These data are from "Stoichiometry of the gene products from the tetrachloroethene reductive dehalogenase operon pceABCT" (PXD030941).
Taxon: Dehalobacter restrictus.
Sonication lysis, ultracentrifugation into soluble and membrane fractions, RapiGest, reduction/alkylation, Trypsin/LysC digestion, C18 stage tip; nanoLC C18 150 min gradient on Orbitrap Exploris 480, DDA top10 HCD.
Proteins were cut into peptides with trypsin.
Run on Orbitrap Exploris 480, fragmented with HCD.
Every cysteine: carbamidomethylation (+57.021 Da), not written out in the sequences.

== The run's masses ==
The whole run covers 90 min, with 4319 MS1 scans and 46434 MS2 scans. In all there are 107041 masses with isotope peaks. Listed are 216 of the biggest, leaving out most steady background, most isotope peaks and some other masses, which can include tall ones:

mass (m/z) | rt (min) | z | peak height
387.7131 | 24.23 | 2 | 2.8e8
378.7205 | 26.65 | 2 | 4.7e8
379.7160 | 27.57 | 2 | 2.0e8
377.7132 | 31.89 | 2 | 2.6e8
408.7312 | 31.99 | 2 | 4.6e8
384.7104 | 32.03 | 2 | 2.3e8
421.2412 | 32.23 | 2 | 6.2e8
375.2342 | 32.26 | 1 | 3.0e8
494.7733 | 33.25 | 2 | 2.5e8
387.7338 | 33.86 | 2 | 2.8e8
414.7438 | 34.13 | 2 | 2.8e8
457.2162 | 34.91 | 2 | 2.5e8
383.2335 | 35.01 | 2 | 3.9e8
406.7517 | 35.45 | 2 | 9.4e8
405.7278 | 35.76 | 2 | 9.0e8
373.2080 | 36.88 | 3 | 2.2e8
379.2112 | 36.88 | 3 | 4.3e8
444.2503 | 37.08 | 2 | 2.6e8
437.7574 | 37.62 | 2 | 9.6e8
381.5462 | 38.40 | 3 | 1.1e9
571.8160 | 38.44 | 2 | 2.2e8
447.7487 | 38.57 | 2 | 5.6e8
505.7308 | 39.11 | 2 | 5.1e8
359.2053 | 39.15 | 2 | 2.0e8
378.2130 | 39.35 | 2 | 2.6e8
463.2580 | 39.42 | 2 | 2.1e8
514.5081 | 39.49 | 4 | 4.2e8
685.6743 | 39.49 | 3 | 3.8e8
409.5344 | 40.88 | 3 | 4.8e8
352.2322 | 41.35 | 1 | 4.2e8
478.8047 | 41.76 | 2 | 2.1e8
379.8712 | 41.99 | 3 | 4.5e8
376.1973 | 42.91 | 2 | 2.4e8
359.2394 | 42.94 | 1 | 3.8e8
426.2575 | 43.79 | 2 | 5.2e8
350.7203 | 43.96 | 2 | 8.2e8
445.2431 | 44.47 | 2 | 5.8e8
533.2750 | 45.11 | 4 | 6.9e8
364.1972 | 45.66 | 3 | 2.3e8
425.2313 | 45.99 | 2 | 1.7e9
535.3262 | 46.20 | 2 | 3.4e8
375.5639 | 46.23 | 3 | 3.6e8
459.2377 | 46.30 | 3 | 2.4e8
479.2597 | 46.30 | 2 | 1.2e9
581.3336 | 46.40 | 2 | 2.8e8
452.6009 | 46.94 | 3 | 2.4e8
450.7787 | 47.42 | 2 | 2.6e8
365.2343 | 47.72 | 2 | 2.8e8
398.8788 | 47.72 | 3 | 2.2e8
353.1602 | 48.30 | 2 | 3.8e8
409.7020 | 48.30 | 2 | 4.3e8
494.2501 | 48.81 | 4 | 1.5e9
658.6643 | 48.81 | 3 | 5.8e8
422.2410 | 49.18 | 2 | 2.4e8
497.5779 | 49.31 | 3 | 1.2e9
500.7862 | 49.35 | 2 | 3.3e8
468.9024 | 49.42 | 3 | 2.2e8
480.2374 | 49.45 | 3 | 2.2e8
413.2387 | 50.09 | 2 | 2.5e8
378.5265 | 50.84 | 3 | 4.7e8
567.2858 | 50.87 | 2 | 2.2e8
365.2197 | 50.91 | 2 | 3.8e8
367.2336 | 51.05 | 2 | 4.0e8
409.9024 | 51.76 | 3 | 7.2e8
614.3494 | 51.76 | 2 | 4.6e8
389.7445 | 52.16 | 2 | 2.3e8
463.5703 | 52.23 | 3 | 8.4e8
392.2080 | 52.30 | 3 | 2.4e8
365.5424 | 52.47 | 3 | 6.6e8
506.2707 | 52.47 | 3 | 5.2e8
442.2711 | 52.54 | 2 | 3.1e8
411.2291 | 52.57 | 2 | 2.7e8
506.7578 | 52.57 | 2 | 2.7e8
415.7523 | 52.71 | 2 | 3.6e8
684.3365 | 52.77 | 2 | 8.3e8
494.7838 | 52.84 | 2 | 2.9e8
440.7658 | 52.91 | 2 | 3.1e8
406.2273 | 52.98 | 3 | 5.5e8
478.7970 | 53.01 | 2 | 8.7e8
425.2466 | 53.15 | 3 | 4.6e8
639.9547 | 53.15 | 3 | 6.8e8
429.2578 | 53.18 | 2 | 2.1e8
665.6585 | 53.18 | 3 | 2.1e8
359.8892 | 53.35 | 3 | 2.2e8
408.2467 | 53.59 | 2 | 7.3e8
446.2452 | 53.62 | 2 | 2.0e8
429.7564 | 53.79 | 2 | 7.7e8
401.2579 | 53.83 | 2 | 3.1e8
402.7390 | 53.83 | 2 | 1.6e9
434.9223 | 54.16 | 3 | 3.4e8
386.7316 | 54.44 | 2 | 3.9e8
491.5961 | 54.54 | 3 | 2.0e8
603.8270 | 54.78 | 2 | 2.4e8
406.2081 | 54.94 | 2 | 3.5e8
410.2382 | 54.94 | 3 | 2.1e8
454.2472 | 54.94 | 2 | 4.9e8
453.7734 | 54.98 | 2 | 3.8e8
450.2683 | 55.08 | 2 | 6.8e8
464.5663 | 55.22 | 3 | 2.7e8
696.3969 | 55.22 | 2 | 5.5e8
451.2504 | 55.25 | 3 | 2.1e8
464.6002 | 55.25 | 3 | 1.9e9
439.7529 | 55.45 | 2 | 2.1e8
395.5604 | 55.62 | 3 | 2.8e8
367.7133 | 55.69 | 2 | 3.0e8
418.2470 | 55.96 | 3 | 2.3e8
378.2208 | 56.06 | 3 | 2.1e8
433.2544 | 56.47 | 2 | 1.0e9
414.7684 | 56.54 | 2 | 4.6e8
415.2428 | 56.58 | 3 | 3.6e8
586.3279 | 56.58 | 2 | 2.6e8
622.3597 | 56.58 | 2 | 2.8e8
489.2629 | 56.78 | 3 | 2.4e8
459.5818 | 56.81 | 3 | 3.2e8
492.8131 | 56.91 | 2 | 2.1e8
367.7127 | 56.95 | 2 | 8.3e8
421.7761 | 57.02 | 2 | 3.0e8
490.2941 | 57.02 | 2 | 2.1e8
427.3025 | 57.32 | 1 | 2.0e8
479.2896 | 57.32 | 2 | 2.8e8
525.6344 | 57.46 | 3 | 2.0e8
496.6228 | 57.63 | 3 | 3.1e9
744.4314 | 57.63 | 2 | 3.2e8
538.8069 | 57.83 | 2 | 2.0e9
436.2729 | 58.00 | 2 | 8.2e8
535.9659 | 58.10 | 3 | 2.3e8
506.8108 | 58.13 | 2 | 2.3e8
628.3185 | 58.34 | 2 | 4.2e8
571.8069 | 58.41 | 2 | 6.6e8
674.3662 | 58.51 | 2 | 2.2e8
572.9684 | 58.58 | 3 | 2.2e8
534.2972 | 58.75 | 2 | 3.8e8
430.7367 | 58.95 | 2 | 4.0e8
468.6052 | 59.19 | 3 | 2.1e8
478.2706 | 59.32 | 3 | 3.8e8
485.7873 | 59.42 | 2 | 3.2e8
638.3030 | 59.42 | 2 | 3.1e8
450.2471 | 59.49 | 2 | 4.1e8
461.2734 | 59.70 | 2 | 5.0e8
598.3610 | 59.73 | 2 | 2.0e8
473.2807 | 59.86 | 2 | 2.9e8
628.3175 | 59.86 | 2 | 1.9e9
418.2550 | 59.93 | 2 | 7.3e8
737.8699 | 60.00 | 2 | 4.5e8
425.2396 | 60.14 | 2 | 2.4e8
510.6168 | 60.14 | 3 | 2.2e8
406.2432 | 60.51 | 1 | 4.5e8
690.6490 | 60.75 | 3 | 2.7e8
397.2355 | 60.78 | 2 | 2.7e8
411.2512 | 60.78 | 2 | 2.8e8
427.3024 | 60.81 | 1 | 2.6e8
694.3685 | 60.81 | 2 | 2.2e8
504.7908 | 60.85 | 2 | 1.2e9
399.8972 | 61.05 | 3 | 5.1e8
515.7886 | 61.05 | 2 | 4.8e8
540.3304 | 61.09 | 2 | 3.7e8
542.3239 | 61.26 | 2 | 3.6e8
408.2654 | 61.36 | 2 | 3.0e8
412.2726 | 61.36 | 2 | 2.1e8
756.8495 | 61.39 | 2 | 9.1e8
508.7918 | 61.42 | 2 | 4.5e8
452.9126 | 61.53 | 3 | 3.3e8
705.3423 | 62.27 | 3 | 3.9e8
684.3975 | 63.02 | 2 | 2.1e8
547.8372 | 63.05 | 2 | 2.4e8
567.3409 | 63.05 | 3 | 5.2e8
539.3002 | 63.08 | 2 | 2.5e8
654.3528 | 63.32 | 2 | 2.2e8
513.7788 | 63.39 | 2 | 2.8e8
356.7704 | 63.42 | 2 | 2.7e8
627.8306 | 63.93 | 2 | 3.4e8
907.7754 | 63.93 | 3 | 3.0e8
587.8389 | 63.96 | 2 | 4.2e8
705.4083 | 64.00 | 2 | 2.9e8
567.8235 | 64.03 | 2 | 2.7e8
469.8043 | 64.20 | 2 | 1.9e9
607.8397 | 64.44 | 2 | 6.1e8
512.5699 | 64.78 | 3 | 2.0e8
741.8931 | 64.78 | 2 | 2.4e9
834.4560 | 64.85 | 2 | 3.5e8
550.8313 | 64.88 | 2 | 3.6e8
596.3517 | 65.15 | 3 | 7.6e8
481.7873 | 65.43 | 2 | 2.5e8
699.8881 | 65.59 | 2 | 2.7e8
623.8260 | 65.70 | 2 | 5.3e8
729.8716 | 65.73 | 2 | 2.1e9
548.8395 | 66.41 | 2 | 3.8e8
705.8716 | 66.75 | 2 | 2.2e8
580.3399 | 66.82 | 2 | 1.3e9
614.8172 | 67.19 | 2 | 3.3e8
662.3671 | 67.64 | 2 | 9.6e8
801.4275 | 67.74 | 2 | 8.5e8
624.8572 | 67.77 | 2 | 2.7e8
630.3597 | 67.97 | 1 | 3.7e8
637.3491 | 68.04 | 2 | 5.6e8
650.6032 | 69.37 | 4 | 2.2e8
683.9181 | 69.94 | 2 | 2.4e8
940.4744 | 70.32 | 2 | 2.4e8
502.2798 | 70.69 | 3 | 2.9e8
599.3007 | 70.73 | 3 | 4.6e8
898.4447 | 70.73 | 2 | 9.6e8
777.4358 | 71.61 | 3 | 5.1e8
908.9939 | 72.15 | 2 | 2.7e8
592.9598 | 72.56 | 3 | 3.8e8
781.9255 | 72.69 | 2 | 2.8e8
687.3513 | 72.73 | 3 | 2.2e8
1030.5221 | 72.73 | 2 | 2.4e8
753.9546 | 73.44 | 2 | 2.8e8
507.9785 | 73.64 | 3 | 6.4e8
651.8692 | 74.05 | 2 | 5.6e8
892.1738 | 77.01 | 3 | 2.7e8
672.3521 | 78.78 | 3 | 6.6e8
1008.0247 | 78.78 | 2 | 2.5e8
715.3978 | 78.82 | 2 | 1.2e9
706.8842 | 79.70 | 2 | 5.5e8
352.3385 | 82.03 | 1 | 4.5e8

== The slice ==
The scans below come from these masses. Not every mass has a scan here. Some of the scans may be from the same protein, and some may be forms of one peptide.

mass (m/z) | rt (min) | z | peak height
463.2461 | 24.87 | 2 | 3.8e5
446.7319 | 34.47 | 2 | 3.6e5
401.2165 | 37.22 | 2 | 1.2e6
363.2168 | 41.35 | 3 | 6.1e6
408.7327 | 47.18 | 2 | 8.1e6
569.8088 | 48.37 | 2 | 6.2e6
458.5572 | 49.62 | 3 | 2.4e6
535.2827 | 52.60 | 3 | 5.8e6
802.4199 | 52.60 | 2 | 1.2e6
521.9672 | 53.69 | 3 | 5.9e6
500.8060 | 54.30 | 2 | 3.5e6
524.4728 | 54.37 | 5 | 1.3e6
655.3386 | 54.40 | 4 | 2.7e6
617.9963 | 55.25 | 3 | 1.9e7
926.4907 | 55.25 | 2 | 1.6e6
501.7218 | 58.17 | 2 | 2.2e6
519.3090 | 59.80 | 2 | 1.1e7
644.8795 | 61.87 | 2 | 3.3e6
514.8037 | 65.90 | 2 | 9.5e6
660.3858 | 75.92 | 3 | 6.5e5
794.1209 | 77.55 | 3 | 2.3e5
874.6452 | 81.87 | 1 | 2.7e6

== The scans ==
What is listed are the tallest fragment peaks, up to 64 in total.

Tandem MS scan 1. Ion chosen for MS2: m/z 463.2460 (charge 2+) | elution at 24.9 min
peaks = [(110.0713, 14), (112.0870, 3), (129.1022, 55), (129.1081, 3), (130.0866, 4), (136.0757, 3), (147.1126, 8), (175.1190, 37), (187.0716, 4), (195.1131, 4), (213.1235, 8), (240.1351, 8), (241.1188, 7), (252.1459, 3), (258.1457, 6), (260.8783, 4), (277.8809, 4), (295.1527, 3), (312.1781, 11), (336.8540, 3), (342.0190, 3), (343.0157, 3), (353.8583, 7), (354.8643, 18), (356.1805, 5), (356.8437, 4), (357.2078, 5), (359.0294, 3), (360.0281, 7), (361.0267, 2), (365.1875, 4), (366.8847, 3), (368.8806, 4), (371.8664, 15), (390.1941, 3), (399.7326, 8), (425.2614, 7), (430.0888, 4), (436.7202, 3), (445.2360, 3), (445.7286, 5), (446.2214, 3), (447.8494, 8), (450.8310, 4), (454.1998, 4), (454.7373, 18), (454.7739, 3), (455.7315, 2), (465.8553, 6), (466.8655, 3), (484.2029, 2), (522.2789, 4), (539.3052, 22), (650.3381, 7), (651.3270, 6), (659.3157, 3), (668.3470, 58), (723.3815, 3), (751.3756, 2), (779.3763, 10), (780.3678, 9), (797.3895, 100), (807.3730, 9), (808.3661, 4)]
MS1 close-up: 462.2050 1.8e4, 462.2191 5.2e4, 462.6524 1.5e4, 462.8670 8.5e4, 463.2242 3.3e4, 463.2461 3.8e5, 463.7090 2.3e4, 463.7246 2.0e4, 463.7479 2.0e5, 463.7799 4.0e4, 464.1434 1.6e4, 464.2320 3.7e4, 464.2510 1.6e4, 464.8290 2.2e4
Top candidate: KEENLHR (99%)
Source protein: Ribonuclease Y (rny, A0A857DHL2)
Fragment ions:
175.1190  y1
312.1781  y2
425.2614  y3
539.3052  y4
668.3470  y5
797.3895  y6
258.1457  b2
751.3756  b6
295.1527  y2-NH3
522.2789  y4-NH3
650.3381  y5-H2O
651.3270  y5-NH3
779.3763  y6-H2O
780.3678  y6-NH3
390.1941  y6-H2O++
240.1351  b2-H2O
241.1188  b2-NH3
484.2029  b4-NH3
723.3815  a6
454.7373  precursor-NH3++
110.0713  H immonium
112.0870  R-NH3 immonium

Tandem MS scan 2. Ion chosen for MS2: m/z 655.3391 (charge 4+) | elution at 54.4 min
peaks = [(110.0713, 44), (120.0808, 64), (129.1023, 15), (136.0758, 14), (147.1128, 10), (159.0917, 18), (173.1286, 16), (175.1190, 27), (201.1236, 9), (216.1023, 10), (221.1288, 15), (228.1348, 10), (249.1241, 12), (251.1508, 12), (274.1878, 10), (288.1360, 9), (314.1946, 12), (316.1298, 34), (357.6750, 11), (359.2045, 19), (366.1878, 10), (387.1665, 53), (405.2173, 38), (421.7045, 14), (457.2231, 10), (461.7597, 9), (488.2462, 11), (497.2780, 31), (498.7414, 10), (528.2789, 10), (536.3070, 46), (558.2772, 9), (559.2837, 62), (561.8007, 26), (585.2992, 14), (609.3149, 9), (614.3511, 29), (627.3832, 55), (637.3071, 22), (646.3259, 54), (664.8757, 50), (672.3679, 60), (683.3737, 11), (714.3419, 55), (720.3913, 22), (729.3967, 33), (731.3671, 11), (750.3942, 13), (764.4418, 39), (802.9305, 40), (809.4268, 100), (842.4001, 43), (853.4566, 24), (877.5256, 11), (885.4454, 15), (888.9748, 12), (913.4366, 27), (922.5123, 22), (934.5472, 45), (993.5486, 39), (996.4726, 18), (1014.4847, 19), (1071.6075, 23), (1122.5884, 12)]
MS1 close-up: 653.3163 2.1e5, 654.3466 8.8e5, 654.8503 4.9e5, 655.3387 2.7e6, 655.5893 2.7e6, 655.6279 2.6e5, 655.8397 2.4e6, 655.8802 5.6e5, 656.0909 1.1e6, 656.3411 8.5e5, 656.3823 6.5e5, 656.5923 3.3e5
Top candidate: IREEGEQATFETGVHGIHPELIR (60%); or IREEGEQATFETGVHGLHPEIIR (35%)
The I/L forms fit the peaks equally well.
Source protein: Ribonuclease Y (rny, A0A857DHL2)
Fragment ions, assuming the first:
175.1190  y1
627.3832  y5
314.1946  y5++
764.4418  y6
877.5256  y7
934.5472  y8
1071.6075  y9
536.3070  y9++
614.3511  y11++
664.8757  y12++
729.3967  y13++
802.9305  y14++
853.4566  y15++
888.9748  y16++
528.2789  b4
585.2992  b5
714.3419  b6
357.6750  b6++
842.4001  b7
421.7045  b7++
913.4366  b8
457.2231  b8++
1014.4847  b9
720.3913  y13-H2O++
498.7414  b9-H2O++
885.4454  a8
221.1288  int TF-CO
249.1241  int TF
251.1508  int IH
110.0713  H immonium
120.0808  F immonium

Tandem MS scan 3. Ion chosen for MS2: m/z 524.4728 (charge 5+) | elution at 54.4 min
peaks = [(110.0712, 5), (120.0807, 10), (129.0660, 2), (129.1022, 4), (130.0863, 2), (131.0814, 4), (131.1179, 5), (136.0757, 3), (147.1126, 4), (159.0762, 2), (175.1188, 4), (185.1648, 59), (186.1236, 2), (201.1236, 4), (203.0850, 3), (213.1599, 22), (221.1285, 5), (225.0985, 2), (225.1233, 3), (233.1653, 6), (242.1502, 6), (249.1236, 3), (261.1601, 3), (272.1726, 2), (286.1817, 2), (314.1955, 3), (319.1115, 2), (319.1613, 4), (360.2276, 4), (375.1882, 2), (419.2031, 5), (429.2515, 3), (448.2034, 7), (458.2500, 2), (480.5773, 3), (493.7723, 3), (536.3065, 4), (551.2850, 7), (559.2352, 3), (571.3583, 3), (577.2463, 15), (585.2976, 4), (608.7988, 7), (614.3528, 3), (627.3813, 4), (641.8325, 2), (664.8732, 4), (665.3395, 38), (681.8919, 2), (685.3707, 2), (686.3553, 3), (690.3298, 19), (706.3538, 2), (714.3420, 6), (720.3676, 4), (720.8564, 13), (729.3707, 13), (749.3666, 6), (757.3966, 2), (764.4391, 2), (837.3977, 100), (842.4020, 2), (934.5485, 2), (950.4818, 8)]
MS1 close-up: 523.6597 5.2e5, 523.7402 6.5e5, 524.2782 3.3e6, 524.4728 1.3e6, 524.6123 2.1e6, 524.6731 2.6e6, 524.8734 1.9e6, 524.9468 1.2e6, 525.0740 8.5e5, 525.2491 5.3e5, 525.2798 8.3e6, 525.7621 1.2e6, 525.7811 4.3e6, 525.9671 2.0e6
Top candidate: IREEGEQATFETGVHGIHPELIR (55%); or IREEGEQATFETGVHGLHPEIIR (35%)
The I/L forms fit the peaks equally well.
Source protein: Ribonuclease Y (rny, A0A857DHL2)
Fragment ions, assuming the first:
175.1188  y1
627.3813  y5
314.1955  y5++
764.4391  y6
934.5485  y8
536.3065  y9++
614.3528  y11++
664.8732  y12++
585.2976  b5
714.3420  b6
842.4020  b7
110.0712  H immonium
120.0807  F immonium
Another precursor seems to contribute: VIFIEEGDK (2+), giving y1 147.1126, b2 213.1599, y3 319.1613, b3 360.2276, y4 448.2034, y5 577.2463, y6 690.3298, y7 837.3977, y8 950.4818

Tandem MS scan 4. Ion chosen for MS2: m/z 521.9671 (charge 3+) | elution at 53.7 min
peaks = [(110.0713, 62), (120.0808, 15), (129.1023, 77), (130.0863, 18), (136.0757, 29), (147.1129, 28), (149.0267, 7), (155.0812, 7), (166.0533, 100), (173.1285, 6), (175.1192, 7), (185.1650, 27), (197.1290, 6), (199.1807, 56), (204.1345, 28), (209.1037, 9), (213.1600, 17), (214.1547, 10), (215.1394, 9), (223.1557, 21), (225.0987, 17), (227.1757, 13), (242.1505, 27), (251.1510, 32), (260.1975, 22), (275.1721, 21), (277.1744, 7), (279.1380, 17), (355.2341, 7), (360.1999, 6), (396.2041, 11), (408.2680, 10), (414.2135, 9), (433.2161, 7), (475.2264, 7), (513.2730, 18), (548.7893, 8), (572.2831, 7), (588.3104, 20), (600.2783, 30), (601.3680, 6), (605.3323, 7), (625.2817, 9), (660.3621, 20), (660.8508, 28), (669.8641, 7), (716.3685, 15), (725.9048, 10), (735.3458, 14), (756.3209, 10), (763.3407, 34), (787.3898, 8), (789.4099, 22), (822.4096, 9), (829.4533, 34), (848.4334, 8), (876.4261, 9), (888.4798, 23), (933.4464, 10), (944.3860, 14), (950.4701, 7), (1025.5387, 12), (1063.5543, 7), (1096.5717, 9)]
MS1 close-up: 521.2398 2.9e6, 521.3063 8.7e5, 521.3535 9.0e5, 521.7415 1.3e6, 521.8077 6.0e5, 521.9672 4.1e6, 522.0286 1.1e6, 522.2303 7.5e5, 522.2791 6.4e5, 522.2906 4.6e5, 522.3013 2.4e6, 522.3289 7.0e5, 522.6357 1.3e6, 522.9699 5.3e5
Top candidate: ILQIAHVESANIAGK (99%)
Source protein: Uncharacterized protein (GQ588_02920, A0A857DHG9)
Fragment ions:
147.1129  y1
204.1345  y2
275.1721  y3
660.3621  y7
789.4099  y8
888.4798  y9
1025.5387  y10
513.2730  y10++
1096.5717  y11
548.7893  y11++
605.3323  y12++
725.9048  y14++
227.1757  b2
355.2341  b3
129.1023  y1-H2O
130.0863  y1-NH3
660.8508  y13-NH3++
199.1807  a2
242.1505  int IAG
110.0713  H immonium

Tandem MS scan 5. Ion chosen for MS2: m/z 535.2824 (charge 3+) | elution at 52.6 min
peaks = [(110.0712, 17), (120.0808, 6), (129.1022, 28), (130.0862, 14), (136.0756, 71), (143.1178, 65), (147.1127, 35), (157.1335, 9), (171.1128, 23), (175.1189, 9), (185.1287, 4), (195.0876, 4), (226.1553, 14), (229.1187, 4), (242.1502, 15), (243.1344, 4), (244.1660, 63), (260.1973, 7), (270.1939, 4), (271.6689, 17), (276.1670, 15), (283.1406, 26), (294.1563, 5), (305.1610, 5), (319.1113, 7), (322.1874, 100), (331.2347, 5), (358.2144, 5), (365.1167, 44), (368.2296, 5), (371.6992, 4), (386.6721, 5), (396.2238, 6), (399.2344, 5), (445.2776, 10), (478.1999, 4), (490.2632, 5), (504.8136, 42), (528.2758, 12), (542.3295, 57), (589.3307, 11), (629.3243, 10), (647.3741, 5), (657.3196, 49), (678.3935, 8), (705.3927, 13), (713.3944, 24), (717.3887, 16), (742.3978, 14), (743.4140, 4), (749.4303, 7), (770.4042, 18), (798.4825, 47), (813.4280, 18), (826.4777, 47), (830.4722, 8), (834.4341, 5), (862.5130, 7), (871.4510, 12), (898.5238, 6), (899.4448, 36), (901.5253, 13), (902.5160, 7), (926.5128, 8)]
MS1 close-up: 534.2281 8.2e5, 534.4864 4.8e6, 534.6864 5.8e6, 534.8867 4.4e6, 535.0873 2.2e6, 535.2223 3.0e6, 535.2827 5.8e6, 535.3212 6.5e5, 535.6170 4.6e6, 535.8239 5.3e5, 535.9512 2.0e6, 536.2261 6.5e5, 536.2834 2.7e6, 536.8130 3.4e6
Top candidate: RIEEELEYPGQIK (99%)
Source protein: Ribonuclease Y (rny, A0A857DHL2)
Fragment ions:
147.1127  y1
260.1973  y2
445.2776  y4
542.3295  y5
271.6689  y5++
705.3927  y6
834.4341  y7
270.1939  b2
399.2344  b3
528.2758  b4
657.3196  b5
770.4042  b6
899.4448  b7
129.1022  y1-H2O
130.0862  y1-NH3
629.3243  a5
871.4510  a7
283.1406  int PGQ
396.2238  int PGQI
136.0756  Y immonium

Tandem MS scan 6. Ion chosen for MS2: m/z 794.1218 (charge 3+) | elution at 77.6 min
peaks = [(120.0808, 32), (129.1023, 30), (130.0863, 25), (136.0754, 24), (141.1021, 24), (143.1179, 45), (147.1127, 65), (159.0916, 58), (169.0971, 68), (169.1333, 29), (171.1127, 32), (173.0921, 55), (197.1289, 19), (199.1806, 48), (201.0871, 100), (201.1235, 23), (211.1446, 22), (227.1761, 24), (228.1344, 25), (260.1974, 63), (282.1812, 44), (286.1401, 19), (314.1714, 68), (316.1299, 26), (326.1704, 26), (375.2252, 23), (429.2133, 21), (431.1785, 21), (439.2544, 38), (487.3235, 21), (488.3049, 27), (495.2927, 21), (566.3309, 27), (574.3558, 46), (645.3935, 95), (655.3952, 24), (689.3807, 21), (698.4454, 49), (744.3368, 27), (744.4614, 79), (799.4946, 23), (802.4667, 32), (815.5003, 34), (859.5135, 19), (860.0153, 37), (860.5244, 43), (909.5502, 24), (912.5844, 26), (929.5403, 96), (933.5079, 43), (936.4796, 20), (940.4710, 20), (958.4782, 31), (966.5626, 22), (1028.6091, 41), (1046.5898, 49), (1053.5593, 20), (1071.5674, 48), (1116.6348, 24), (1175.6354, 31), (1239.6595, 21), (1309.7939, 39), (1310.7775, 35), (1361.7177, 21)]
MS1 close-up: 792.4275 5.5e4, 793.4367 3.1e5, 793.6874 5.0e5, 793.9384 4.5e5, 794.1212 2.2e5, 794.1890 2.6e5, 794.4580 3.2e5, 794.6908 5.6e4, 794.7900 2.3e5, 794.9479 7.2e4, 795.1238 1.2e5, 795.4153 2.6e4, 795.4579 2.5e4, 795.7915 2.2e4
Top candidate: GLSGSLSEVQIPALVNAVASLQVK (99%)
Source protein: Uncharacterized protein (GQ588_02920, A0A857DHG9)
Fragment ions:
147.1127  y1
487.3235  y4
574.3558  y5
645.3935  y6
744.4614  y7
815.5003  y8
929.5403  y9
1028.6091  y10
1309.7939  y13
655.3952  y13++
171.1127  b2
958.4782  b10
1071.5674  b11
1239.6595  b13
129.1023  y1-H2O
130.0863  y1-NH3
940.4710  b10-H2O
1053.5593  b11-H2O
143.1179  a2
282.1812  int IPA
495.2927  int PALVN
566.3309  int PALVNA
Another precursor seems to contribute: AEILSDDPVEGLDVSLLQNHLLTPILDIK (4+), giving b2 201.0871, y2 260.1974, b3 314.1714, y3 375.2252, y4 488.3049, y6 698.4454, b7 744.3368, y7 799.4946

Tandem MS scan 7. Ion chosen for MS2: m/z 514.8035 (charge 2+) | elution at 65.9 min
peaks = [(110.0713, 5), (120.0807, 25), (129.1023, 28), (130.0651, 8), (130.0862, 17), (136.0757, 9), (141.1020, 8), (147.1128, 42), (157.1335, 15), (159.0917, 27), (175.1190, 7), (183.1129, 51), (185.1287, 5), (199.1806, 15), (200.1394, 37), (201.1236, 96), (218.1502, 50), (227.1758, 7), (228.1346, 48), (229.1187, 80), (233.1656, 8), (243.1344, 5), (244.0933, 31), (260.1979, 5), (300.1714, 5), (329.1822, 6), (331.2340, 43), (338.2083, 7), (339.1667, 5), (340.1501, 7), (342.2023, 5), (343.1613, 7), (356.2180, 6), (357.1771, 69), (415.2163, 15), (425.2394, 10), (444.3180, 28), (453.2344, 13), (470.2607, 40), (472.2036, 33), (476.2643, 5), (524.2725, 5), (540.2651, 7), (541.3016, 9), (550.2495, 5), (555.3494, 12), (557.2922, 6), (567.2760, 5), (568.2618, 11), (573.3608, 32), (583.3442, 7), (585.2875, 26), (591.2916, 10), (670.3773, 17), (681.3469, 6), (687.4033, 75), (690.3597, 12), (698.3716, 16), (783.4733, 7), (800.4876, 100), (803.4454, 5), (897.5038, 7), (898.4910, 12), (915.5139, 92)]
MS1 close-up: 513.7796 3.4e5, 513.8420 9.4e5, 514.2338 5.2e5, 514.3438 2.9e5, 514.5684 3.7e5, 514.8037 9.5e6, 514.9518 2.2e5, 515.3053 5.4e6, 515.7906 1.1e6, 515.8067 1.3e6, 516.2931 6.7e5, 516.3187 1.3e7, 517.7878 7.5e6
Top candidate: LDLNELLAK (99%)
Source protein: Ribonuclease Y (rny, A0A857DHL2)
Fragment ions:
147.1128  y1
218.1502  y2
331.2340  y3
444.3180  y4
573.3608  y5
687.4033  y6
800.4876  y7
915.5139  y8
229.1187  b2
342.2023  b3
585.2875  b5
698.3716  b6
129.1023  y1-H2O
130.0862  y1-NH3
200.1394  y2-H2O
555.3494  y5-H2O
670.3773  y6-NH3
897.5038  y8-H2O
898.4910  y8-NH3
567.2760  b5-H2O
568.2618  b5-NH3
681.3469  b6-NH3
201.1236  a2
557.2922  a5
157.1335  int LA-CO
185.1287  int LA
199.1806  int LL-CO
227.1758  int LL
228.1346  int LN
243.1344  int EL
244.0933  int NE
338.2083  int ELL-H2O
339.1667  int LNE-H2O
343.1613  int DLN
356.2180  int ELL
357.1771  int LNE
470.2607  int LNEL
472.2036  int DLNE

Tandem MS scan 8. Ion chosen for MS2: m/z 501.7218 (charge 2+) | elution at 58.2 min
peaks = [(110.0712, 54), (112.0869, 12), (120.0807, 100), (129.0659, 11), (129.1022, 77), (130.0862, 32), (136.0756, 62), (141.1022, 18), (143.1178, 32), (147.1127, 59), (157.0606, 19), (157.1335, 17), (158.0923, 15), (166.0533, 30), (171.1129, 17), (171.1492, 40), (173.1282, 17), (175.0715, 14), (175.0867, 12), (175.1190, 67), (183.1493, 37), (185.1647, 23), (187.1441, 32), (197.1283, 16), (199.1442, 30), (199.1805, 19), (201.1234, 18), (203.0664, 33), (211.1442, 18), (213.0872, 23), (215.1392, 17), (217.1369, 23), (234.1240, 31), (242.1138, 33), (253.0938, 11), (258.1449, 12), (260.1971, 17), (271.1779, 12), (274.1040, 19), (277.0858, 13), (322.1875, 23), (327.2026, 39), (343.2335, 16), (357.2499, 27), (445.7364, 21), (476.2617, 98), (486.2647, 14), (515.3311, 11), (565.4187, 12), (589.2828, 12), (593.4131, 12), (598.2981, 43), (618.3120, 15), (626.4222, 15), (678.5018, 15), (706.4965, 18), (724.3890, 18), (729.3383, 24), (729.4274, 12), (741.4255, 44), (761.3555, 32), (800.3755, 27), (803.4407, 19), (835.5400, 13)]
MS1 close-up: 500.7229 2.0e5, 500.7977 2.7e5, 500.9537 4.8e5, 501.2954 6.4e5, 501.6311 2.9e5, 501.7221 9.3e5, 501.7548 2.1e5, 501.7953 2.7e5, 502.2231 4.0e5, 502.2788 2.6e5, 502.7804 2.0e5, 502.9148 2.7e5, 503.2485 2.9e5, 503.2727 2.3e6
Top candidate: SDAMFEFR (99%)
Source protein: Uncharacterized protein (GQ588_02920, A0A857DHG9)
Fragment ions:
175.1190  y1
322.1875  y2
598.2981  y4
729.3383  y5
800.3755  y6
203.0664  b2
274.1040  b3
158.0923  y1-NH3
175.0715  a2
112.0869  R-NH3 immonium
120.0807  F immonium

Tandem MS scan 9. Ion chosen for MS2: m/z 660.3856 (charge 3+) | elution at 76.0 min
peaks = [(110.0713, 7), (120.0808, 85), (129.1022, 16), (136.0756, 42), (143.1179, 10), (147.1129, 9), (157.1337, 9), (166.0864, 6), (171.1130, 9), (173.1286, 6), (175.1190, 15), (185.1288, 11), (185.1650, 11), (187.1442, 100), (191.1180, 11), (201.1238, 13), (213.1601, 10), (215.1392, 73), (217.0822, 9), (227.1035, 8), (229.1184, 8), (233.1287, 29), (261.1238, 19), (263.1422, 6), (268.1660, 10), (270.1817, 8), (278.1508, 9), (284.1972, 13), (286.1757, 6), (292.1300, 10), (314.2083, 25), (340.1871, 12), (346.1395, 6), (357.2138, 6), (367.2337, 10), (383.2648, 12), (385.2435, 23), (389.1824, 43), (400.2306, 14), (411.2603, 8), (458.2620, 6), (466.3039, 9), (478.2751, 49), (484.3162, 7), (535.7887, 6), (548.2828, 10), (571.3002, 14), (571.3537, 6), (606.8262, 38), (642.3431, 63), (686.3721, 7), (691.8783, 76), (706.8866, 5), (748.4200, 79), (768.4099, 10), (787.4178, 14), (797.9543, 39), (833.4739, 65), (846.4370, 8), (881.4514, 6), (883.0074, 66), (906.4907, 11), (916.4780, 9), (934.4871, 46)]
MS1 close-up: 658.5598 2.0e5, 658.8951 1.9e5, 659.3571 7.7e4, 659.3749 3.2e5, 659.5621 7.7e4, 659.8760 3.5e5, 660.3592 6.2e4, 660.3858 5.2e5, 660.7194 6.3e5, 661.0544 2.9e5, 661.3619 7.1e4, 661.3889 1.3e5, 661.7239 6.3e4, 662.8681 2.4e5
Top candidate: TIVAVLVAAADAVSAARPGAR (99%)
Source protein: Ribonuclease Y (rny, A0A857DHL2)
Fragment ions:
175.1190  y1
400.2306  y4
478.2751  y10++
535.7887  y11++
606.8262  y13++
642.3431  y14++
691.8783  y15++
748.4200  y16++
797.9543  y17++
833.4739  y18++
883.0074  y19++
215.1392  b2
314.2083  b3
385.2435  b4
484.3162  b5
768.4099  y8-NH3
367.2337  b4-H2O
466.3039  b5-H2O
187.1442  a2
143.1179  int VA-CO
171.1130  int VA
185.1650  int IV-CO
213.1601  int IV
270.1817  int VAV
284.1972  int IVA
383.2648  int IVAV

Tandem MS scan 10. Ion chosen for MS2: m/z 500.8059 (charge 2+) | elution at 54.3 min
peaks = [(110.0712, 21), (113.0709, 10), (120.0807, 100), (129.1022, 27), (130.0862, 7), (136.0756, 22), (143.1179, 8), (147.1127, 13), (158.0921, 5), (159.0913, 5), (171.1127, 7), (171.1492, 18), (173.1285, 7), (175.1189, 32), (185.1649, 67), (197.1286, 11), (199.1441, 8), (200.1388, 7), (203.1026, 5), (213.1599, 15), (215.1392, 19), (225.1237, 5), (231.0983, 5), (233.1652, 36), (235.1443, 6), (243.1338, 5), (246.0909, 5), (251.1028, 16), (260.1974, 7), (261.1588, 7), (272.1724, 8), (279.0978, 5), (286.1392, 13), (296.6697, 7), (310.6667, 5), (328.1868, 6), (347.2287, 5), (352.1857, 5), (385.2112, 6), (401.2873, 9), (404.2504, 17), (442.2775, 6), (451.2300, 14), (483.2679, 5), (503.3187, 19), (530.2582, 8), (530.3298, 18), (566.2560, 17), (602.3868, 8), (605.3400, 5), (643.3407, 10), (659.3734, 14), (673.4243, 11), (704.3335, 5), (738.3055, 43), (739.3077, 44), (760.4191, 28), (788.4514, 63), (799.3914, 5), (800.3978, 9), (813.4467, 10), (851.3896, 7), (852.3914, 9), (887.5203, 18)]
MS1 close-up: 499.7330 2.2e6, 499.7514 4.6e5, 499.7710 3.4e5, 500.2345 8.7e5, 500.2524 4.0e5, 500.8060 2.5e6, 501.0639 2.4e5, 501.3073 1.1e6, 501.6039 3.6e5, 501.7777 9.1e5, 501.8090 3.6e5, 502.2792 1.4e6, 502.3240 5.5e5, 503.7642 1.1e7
Top candidate: IVDAVVGSLK (99%)
Source protein: Uncharacterized protein (GQ588_02920, A0A857DHG9)
Fragment ions:
147.1127  y1
260.1974  y2
347.2287  y3
404.2504  y4
503.3187  y5
602.3868  y6
673.4243  y7
788.4514  y8
887.5203  y9
213.1599  b2
328.1868  b3
129.1022  y1-H2O
130.0862  y1-NH3
185.1649  a2
286.1392  int VDA
385.2112  int VDAV

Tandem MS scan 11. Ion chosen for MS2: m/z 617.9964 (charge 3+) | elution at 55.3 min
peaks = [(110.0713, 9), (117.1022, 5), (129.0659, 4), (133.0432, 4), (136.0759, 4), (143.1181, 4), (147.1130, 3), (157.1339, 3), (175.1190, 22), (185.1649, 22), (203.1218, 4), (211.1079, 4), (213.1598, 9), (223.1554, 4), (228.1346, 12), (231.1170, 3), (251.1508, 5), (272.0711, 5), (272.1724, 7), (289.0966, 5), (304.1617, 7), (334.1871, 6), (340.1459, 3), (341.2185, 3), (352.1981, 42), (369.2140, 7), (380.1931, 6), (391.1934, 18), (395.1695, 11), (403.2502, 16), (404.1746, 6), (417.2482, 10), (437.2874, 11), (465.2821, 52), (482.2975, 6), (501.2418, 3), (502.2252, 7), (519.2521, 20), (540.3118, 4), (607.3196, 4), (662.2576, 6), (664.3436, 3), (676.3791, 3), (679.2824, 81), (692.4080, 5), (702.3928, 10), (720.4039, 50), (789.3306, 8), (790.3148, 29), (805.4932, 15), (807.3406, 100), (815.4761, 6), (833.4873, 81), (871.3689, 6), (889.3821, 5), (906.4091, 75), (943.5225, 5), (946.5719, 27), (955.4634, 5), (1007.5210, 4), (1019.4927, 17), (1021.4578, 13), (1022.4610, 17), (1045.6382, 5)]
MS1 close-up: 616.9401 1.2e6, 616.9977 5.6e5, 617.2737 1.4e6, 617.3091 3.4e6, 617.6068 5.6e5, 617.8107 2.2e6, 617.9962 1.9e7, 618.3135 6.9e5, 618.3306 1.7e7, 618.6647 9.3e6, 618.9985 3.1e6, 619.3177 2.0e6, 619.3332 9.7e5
Top candidate: ITHLPTGIIVQCQSER (99%)
Source protein: Peptide chain release factor 2 (prfB, A0A857DMP9)
Fragment ions:
175.1190  y1
304.1617  y2
391.1934  y3
519.2521  y4
679.2824  y5
340.1459  y5++
807.3406  y6
404.1746  y6++
906.4091  y7
1019.4927  y8
352.1981  b3
465.2821  b4
720.4039  b7
833.4873  b8
417.2482  b8++
946.5719  b9
1045.6382  b10
501.2418  y4-H2O
502.2252  y4-NH3
662.2576  y5-NH3
789.3306  y6-H2O
790.3148  y6-NH3
395.1695  y6-H2O++
889.3821  y7-NH3
334.1871  b3-H2O
702.3928  b7-H2O
815.4761  b8-H2O
437.2874  a4
692.4080  a7
805.4932  a8
185.1649  int IV-CO
213.1598  int IV
223.1554  int HL-CO
228.1346  int VQ
251.1508  int HL
289.0966  int QC
341.2185  int IVQ
369.2140  int LPTG
482.2975  int PTGII
110.0713  H immonium
133.0432  C(cam) immonium

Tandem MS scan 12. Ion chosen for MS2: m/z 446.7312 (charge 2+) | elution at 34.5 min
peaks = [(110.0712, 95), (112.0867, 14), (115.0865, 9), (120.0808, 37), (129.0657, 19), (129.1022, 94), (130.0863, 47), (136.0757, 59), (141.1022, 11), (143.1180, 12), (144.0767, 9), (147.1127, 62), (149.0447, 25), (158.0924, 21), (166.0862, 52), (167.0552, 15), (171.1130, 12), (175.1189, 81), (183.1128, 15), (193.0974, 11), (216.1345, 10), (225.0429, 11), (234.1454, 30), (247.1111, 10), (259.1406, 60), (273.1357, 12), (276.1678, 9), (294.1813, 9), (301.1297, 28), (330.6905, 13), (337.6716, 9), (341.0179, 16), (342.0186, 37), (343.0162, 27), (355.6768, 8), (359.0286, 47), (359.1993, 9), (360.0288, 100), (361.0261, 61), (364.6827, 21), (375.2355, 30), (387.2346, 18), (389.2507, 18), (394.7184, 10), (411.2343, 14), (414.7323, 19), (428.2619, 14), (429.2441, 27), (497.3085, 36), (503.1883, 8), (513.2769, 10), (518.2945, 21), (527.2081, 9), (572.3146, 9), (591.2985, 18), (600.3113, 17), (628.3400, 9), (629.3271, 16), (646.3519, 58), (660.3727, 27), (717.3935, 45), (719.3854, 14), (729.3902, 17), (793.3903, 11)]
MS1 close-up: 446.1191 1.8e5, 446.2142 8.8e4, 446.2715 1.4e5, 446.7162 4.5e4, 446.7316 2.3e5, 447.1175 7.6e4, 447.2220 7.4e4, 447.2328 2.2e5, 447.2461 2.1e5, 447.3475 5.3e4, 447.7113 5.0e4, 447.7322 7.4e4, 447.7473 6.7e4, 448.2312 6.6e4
Top candidate: VM[Oxidation]QELTR (99%)
Source protein: Peptide chain release factor 2 (prfB, A0A857DMP9)
Fragment ions:
175.1189  y1
276.1678  y2
389.2507  y3
518.2945  y4
646.3519  y5
793.3903  y6
247.1111  b2
158.0924  y1-NH3
259.1406  y2-NH3
628.3400  y5-H2O
629.3271  y5-NH3
729.3902  y6-CH4SO
183.1128  b2-CH4SO
414.7323  precursor-CH4SO++
112.0867  R-NH3 immonium

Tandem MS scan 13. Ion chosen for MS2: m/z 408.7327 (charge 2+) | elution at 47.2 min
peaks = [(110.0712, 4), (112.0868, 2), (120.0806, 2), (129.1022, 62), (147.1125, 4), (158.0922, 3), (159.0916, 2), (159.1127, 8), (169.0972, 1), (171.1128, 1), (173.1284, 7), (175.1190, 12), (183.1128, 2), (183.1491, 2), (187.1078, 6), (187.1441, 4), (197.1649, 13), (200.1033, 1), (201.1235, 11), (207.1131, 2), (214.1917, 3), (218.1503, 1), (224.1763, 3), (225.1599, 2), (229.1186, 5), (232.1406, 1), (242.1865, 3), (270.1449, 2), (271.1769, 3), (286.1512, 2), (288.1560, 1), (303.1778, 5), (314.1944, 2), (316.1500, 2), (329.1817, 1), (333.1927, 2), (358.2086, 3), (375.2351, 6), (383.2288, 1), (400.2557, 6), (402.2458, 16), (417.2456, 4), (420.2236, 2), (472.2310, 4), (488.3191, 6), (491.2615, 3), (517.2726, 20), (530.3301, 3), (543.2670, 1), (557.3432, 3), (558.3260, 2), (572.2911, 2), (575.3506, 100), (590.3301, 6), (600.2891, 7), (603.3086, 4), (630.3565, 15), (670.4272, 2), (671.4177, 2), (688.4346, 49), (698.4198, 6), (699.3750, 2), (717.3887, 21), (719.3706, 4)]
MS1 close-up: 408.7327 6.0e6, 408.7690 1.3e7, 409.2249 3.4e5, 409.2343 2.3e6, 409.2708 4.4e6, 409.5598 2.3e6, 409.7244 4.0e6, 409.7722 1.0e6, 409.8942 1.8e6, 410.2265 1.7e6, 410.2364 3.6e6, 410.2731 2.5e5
Top candidate: VSLDVAGR (99%)
Source protein: Peptide chain release factor 2 (prfB, A0A857DMP9)
Fragment ions:
175.1190  y1
232.1406  y2
303.1778  y3
402.2458  y4
517.2726  y5
630.3565  y6
717.3887  y7
187.1078  b2
158.0922  y1-NH3
286.1512  y3-NH3
699.3750  y7-H2O
169.0972  b2-H2O
159.1127  a2
316.1500  int SLD
112.0868  R-NH3 immonium

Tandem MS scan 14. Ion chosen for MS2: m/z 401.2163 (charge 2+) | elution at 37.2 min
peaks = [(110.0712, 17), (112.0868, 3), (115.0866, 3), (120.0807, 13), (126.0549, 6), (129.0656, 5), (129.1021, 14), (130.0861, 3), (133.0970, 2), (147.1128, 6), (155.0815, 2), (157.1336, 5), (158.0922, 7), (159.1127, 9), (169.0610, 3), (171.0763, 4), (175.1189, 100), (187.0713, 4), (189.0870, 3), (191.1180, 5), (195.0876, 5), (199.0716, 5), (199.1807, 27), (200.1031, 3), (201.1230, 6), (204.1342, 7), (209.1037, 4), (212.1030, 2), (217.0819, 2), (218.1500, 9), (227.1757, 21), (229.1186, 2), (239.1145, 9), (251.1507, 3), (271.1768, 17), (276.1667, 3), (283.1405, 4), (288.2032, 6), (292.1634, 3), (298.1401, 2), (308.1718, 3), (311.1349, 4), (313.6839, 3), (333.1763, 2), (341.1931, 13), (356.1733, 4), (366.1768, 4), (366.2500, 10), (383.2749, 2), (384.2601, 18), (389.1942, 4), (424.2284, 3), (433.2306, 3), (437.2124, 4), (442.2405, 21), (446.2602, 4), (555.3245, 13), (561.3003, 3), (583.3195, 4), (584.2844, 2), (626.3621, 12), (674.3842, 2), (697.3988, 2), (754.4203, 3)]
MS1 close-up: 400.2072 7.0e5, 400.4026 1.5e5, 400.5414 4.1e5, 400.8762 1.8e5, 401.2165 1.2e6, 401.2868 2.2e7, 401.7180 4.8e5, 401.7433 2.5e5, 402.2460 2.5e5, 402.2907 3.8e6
Top candidate: FAHDIAK (90%)
Source protein: Ribonuclease Y (rny, A0A857DHL2)
Fragment ions:
147.1128  y1
218.1500  y2
446.2602  y4
583.3195  y5
292.1634  y5++
356.1733  b3
584.2844  b5
129.1021  y1-H2O
130.0861  y1-NH3
201.1230  y2-NH3
191.1180  a2
110.0712  H immonium
120.0807  F immonium
Another precursor seems to contribute: ESVEGAAITHGK (3+), giving y2 204.1342, b2 217.0819, y3 341.1931, y4 442.2405, y5 555.3245, y6 626.3621, y7 697.3988, y8 754.4203

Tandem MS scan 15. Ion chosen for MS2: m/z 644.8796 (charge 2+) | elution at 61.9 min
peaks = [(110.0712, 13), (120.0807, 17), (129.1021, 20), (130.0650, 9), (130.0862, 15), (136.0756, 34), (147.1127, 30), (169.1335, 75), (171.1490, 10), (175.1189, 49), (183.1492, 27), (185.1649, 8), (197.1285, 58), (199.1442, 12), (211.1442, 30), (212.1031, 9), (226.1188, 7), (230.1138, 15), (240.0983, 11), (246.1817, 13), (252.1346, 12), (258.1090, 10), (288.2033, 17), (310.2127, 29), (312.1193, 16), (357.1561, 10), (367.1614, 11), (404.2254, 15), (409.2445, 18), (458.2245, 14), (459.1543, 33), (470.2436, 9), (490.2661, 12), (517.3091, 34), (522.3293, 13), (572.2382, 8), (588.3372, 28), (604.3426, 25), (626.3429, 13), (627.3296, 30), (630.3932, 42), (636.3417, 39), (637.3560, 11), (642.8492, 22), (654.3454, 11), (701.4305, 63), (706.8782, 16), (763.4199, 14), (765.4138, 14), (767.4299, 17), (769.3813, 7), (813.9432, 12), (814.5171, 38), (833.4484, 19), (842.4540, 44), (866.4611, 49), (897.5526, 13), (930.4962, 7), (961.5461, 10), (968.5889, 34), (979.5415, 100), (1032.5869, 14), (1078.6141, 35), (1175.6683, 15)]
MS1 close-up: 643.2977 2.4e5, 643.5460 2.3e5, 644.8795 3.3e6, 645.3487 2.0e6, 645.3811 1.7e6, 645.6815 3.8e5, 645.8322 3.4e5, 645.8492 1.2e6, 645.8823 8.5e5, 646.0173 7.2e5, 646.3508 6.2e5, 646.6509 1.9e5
Top candidate: IPVLTQDIYVK (99%)
Source protein: Uncharacterized protein (GQ588_02920, A0A857DHG9)
Fragment ions:
147.1127  y1
246.1817  y2
409.2445  y3
522.3293  y4
637.3560  y5
765.4138  y6
866.4611  y7
979.5415  y8
1078.6141  y9
1175.6683  y10
588.3372  y10++
211.1442  b2
310.2127  b3
767.4299  b7
129.1021  y1-H2O
130.0862  y1-NH3
183.1492  a2
458.2245  int LTQD
654.3454  int PVLTQD
136.0756  Y immonium
Another precursor seems to contribute: QEAM[Oxidation]LAILTGAR (2+), giving y1 175.1189, b2 258.1090, y4 404.2254, y5 517.3091, y6 630.3932, y7 701.4305, y8 814.5171, y9 961.5461, y10 1032.5869

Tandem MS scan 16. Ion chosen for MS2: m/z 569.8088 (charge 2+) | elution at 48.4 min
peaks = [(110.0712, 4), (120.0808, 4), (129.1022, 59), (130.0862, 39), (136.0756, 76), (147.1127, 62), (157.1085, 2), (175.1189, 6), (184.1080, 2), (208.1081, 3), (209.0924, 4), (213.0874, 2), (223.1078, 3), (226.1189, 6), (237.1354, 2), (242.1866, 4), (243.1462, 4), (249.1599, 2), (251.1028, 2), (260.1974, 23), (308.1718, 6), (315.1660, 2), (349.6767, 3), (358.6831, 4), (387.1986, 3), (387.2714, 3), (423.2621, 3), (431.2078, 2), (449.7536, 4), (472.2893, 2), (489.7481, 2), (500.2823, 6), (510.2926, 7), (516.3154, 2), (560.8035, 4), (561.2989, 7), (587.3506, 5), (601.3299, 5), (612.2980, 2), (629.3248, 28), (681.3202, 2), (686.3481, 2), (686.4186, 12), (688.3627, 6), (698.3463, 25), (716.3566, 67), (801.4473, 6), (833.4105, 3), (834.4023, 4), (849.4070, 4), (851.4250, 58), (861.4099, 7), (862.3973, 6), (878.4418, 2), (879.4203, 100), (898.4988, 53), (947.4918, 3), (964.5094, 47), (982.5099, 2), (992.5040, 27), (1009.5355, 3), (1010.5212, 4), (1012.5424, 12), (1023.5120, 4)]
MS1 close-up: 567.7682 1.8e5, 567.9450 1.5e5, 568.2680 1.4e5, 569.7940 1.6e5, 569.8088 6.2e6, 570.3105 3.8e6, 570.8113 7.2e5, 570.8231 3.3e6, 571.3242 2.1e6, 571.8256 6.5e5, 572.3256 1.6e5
Top candidate: RETLESYIK (99%)
Source protein: Ribonuclease Y (rny, A0A857DHL2)
Fragment ions:
147.1127  y1
260.1974  y2
423.2621  y3
510.2926  y4
982.5099  y8
387.1986  b3
500.2823  b4
629.3248  b5
315.1660  b5++
716.3566  b6
358.6831  b6++
879.4203  b7
992.5040  b8
129.1022  y1-H2O
130.0862  y1-NH3
242.1866  y2-H2O
612.2980  b5-NH3
698.3463  b6-H2O
349.6767  b6-H2O++
861.4099  b7-H2O
862.3973  b7-NH3
431.2078  b7-H2O++
472.2893  a4
601.3299  a5
688.3627  a6
851.4250  a7
964.5094  a8
560.8035  precursor-H2O++
561.2989  precursor-NH3++
223.1078  int SY-CO
251.1028  int SY
136.0756  Y immonium

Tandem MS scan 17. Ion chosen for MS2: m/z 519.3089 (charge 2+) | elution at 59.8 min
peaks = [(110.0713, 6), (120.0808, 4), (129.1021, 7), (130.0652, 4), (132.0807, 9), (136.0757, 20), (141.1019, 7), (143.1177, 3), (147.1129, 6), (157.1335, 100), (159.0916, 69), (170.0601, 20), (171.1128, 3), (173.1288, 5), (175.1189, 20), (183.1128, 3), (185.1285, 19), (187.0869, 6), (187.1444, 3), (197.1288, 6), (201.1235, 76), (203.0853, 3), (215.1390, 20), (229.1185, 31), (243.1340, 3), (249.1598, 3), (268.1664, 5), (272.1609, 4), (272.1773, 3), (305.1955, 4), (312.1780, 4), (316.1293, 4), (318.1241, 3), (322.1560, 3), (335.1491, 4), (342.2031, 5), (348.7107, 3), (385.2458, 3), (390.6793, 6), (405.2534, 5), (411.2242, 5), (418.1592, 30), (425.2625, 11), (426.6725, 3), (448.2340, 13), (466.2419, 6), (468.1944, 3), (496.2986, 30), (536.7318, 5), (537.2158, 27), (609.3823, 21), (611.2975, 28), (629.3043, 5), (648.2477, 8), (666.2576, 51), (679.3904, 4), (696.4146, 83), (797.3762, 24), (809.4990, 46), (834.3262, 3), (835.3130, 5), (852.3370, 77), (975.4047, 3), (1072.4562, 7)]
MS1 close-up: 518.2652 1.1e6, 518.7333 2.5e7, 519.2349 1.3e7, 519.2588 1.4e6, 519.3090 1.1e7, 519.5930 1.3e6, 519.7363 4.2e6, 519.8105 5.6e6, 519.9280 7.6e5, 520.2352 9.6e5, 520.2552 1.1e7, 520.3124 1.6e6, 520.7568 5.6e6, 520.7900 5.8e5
Top candidate: DIISLAIHR (99%)
Source protein: Ribonuclease Y (rny, A0A857DHL2)
Fragment ions:
175.1189  y1
312.1780  y2
425.2625  y3
496.2986  y4
609.3823  y5
305.1955  y5++
696.4146  y6
348.7107  y6++
809.4990  y7
405.2534  y7++
229.1185  b2
342.2031  b3
679.3904  y6-NH3
411.2242  b4-H2O
201.1235  a2
272.1609  int SLA
385.2458  int ISLA
110.0713  H immonium

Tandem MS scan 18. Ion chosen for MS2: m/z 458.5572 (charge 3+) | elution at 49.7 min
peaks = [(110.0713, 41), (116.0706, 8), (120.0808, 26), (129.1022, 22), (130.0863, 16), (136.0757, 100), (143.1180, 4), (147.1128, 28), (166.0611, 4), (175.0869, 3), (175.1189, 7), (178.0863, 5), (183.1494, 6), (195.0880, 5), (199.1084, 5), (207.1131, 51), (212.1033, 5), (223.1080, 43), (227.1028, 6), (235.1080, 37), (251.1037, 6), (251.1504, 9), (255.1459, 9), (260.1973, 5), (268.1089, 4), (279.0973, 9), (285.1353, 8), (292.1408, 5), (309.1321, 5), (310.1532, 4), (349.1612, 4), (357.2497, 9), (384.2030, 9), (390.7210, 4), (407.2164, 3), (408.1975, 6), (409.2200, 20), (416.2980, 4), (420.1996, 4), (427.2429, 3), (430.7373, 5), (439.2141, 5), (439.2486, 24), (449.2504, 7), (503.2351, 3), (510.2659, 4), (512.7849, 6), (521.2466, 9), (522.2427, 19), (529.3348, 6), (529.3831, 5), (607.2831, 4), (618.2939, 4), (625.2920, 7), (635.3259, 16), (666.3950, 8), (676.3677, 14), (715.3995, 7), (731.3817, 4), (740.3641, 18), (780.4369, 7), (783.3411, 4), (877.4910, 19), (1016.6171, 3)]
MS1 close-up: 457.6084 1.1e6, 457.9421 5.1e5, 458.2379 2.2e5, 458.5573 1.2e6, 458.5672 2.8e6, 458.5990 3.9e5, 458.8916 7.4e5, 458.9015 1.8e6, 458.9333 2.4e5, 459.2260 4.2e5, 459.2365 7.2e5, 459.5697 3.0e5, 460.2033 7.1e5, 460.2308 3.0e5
Top candidate: SYVFHPYSM[Oxidation]VK (90%)
Source protein: Peptide chain release factor 2 (prfB, A0A857DMP9)
Fragment ions:
147.1128  y1
740.3641  y6
439.2141  y7++
251.1037  b2
129.1022  y1-H2O
130.0863  y1-NH3
625.2920  y5-H2O
676.3677  y6-CH4SO
407.2164  y7-CH4SO++
223.1080  a2
384.2030  int VFH
110.0713  H immonium
120.0808  F immonium
136.0757  Y immonium
Another precursor seems to contribute: AYDFPNHATPIK (3+), giving b2 235.1080, y2 260.1973, y3 357.2497, y5 529.3348, y6 666.3950, y7 780.4369, y8 877.4910

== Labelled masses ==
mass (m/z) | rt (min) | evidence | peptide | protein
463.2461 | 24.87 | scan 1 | KEENLHR | rny
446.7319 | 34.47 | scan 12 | VM[Oxidation]QELTR | prfB
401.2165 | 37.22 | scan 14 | FAHDIAK | rny
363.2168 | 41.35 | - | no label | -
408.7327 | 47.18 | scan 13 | VSLDVAGR | prfB
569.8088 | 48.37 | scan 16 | RETLESYIK | rny
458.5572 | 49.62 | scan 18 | SYVFHPYSM[Oxidation]VK | prfB
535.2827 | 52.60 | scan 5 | RIEEELEYPGQIK | rny
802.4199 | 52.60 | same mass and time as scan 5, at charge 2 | RIEEELEYPGQIK | rny
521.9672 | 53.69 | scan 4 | ILQIAHVESANIAGK | Uncharacterized protein (A0A857DHG9)
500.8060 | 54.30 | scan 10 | IVDAVVGSLK | Uncharacterized protein (A0A857DHG9)
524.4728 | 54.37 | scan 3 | IREEGEQATFETGVHGIHPELIR (I or L uncertain) | rny
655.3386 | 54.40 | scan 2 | IREEGEQATFETGVHGIHPELIR (I or L uncertain) | rny
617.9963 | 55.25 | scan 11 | ITHLPTGIIVQCQSER | prfB
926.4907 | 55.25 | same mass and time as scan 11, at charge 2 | ITHLPTGIIVQCQSER | prfB
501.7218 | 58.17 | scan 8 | SDAMFEFR | Uncharacterized protein (A0A857DHG9)
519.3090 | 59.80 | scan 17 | DIISLAIHR | rny
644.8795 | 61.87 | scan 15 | IPVLTQDIYVK | Uncharacterized protein (A0A857DHG9)
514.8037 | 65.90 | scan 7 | LDLNELLAK | rny
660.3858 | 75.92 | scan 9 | TIVAVLVAAADAVSAARPGAR | rny
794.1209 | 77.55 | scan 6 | GLSGSLSEVQIPALVNAVASLQVK | Uncharacterized protein (A0A857DHG9)
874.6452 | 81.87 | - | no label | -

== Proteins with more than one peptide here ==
- Scans 1, 2, 3, 5, 7, 9, 14, 16 and 17: 8 peptides of Ribonuclease Y (rny, A0A857DHL2). These scans cover residues 110-116, 126-134, 187-195, 294-316, 409-438 and 482-501 of its 515 residues.
- Scans 4, 6, 8, 10 and 15: 5 peptides of Uncharacterized protein (GQ588_02920, A0A857DHG9). These scans cover residues 153-162, 176-199, 212-222, 325-339 and 370-377 of its 417 residues.
- Scans 11, 12, 13 and 18: 4 peptides of Peptide chain release factor 2 (prfB, A0A857DMP9). These scans cover residues 21-28, 54-60, 261-276 and 323-333 of its 368 residues.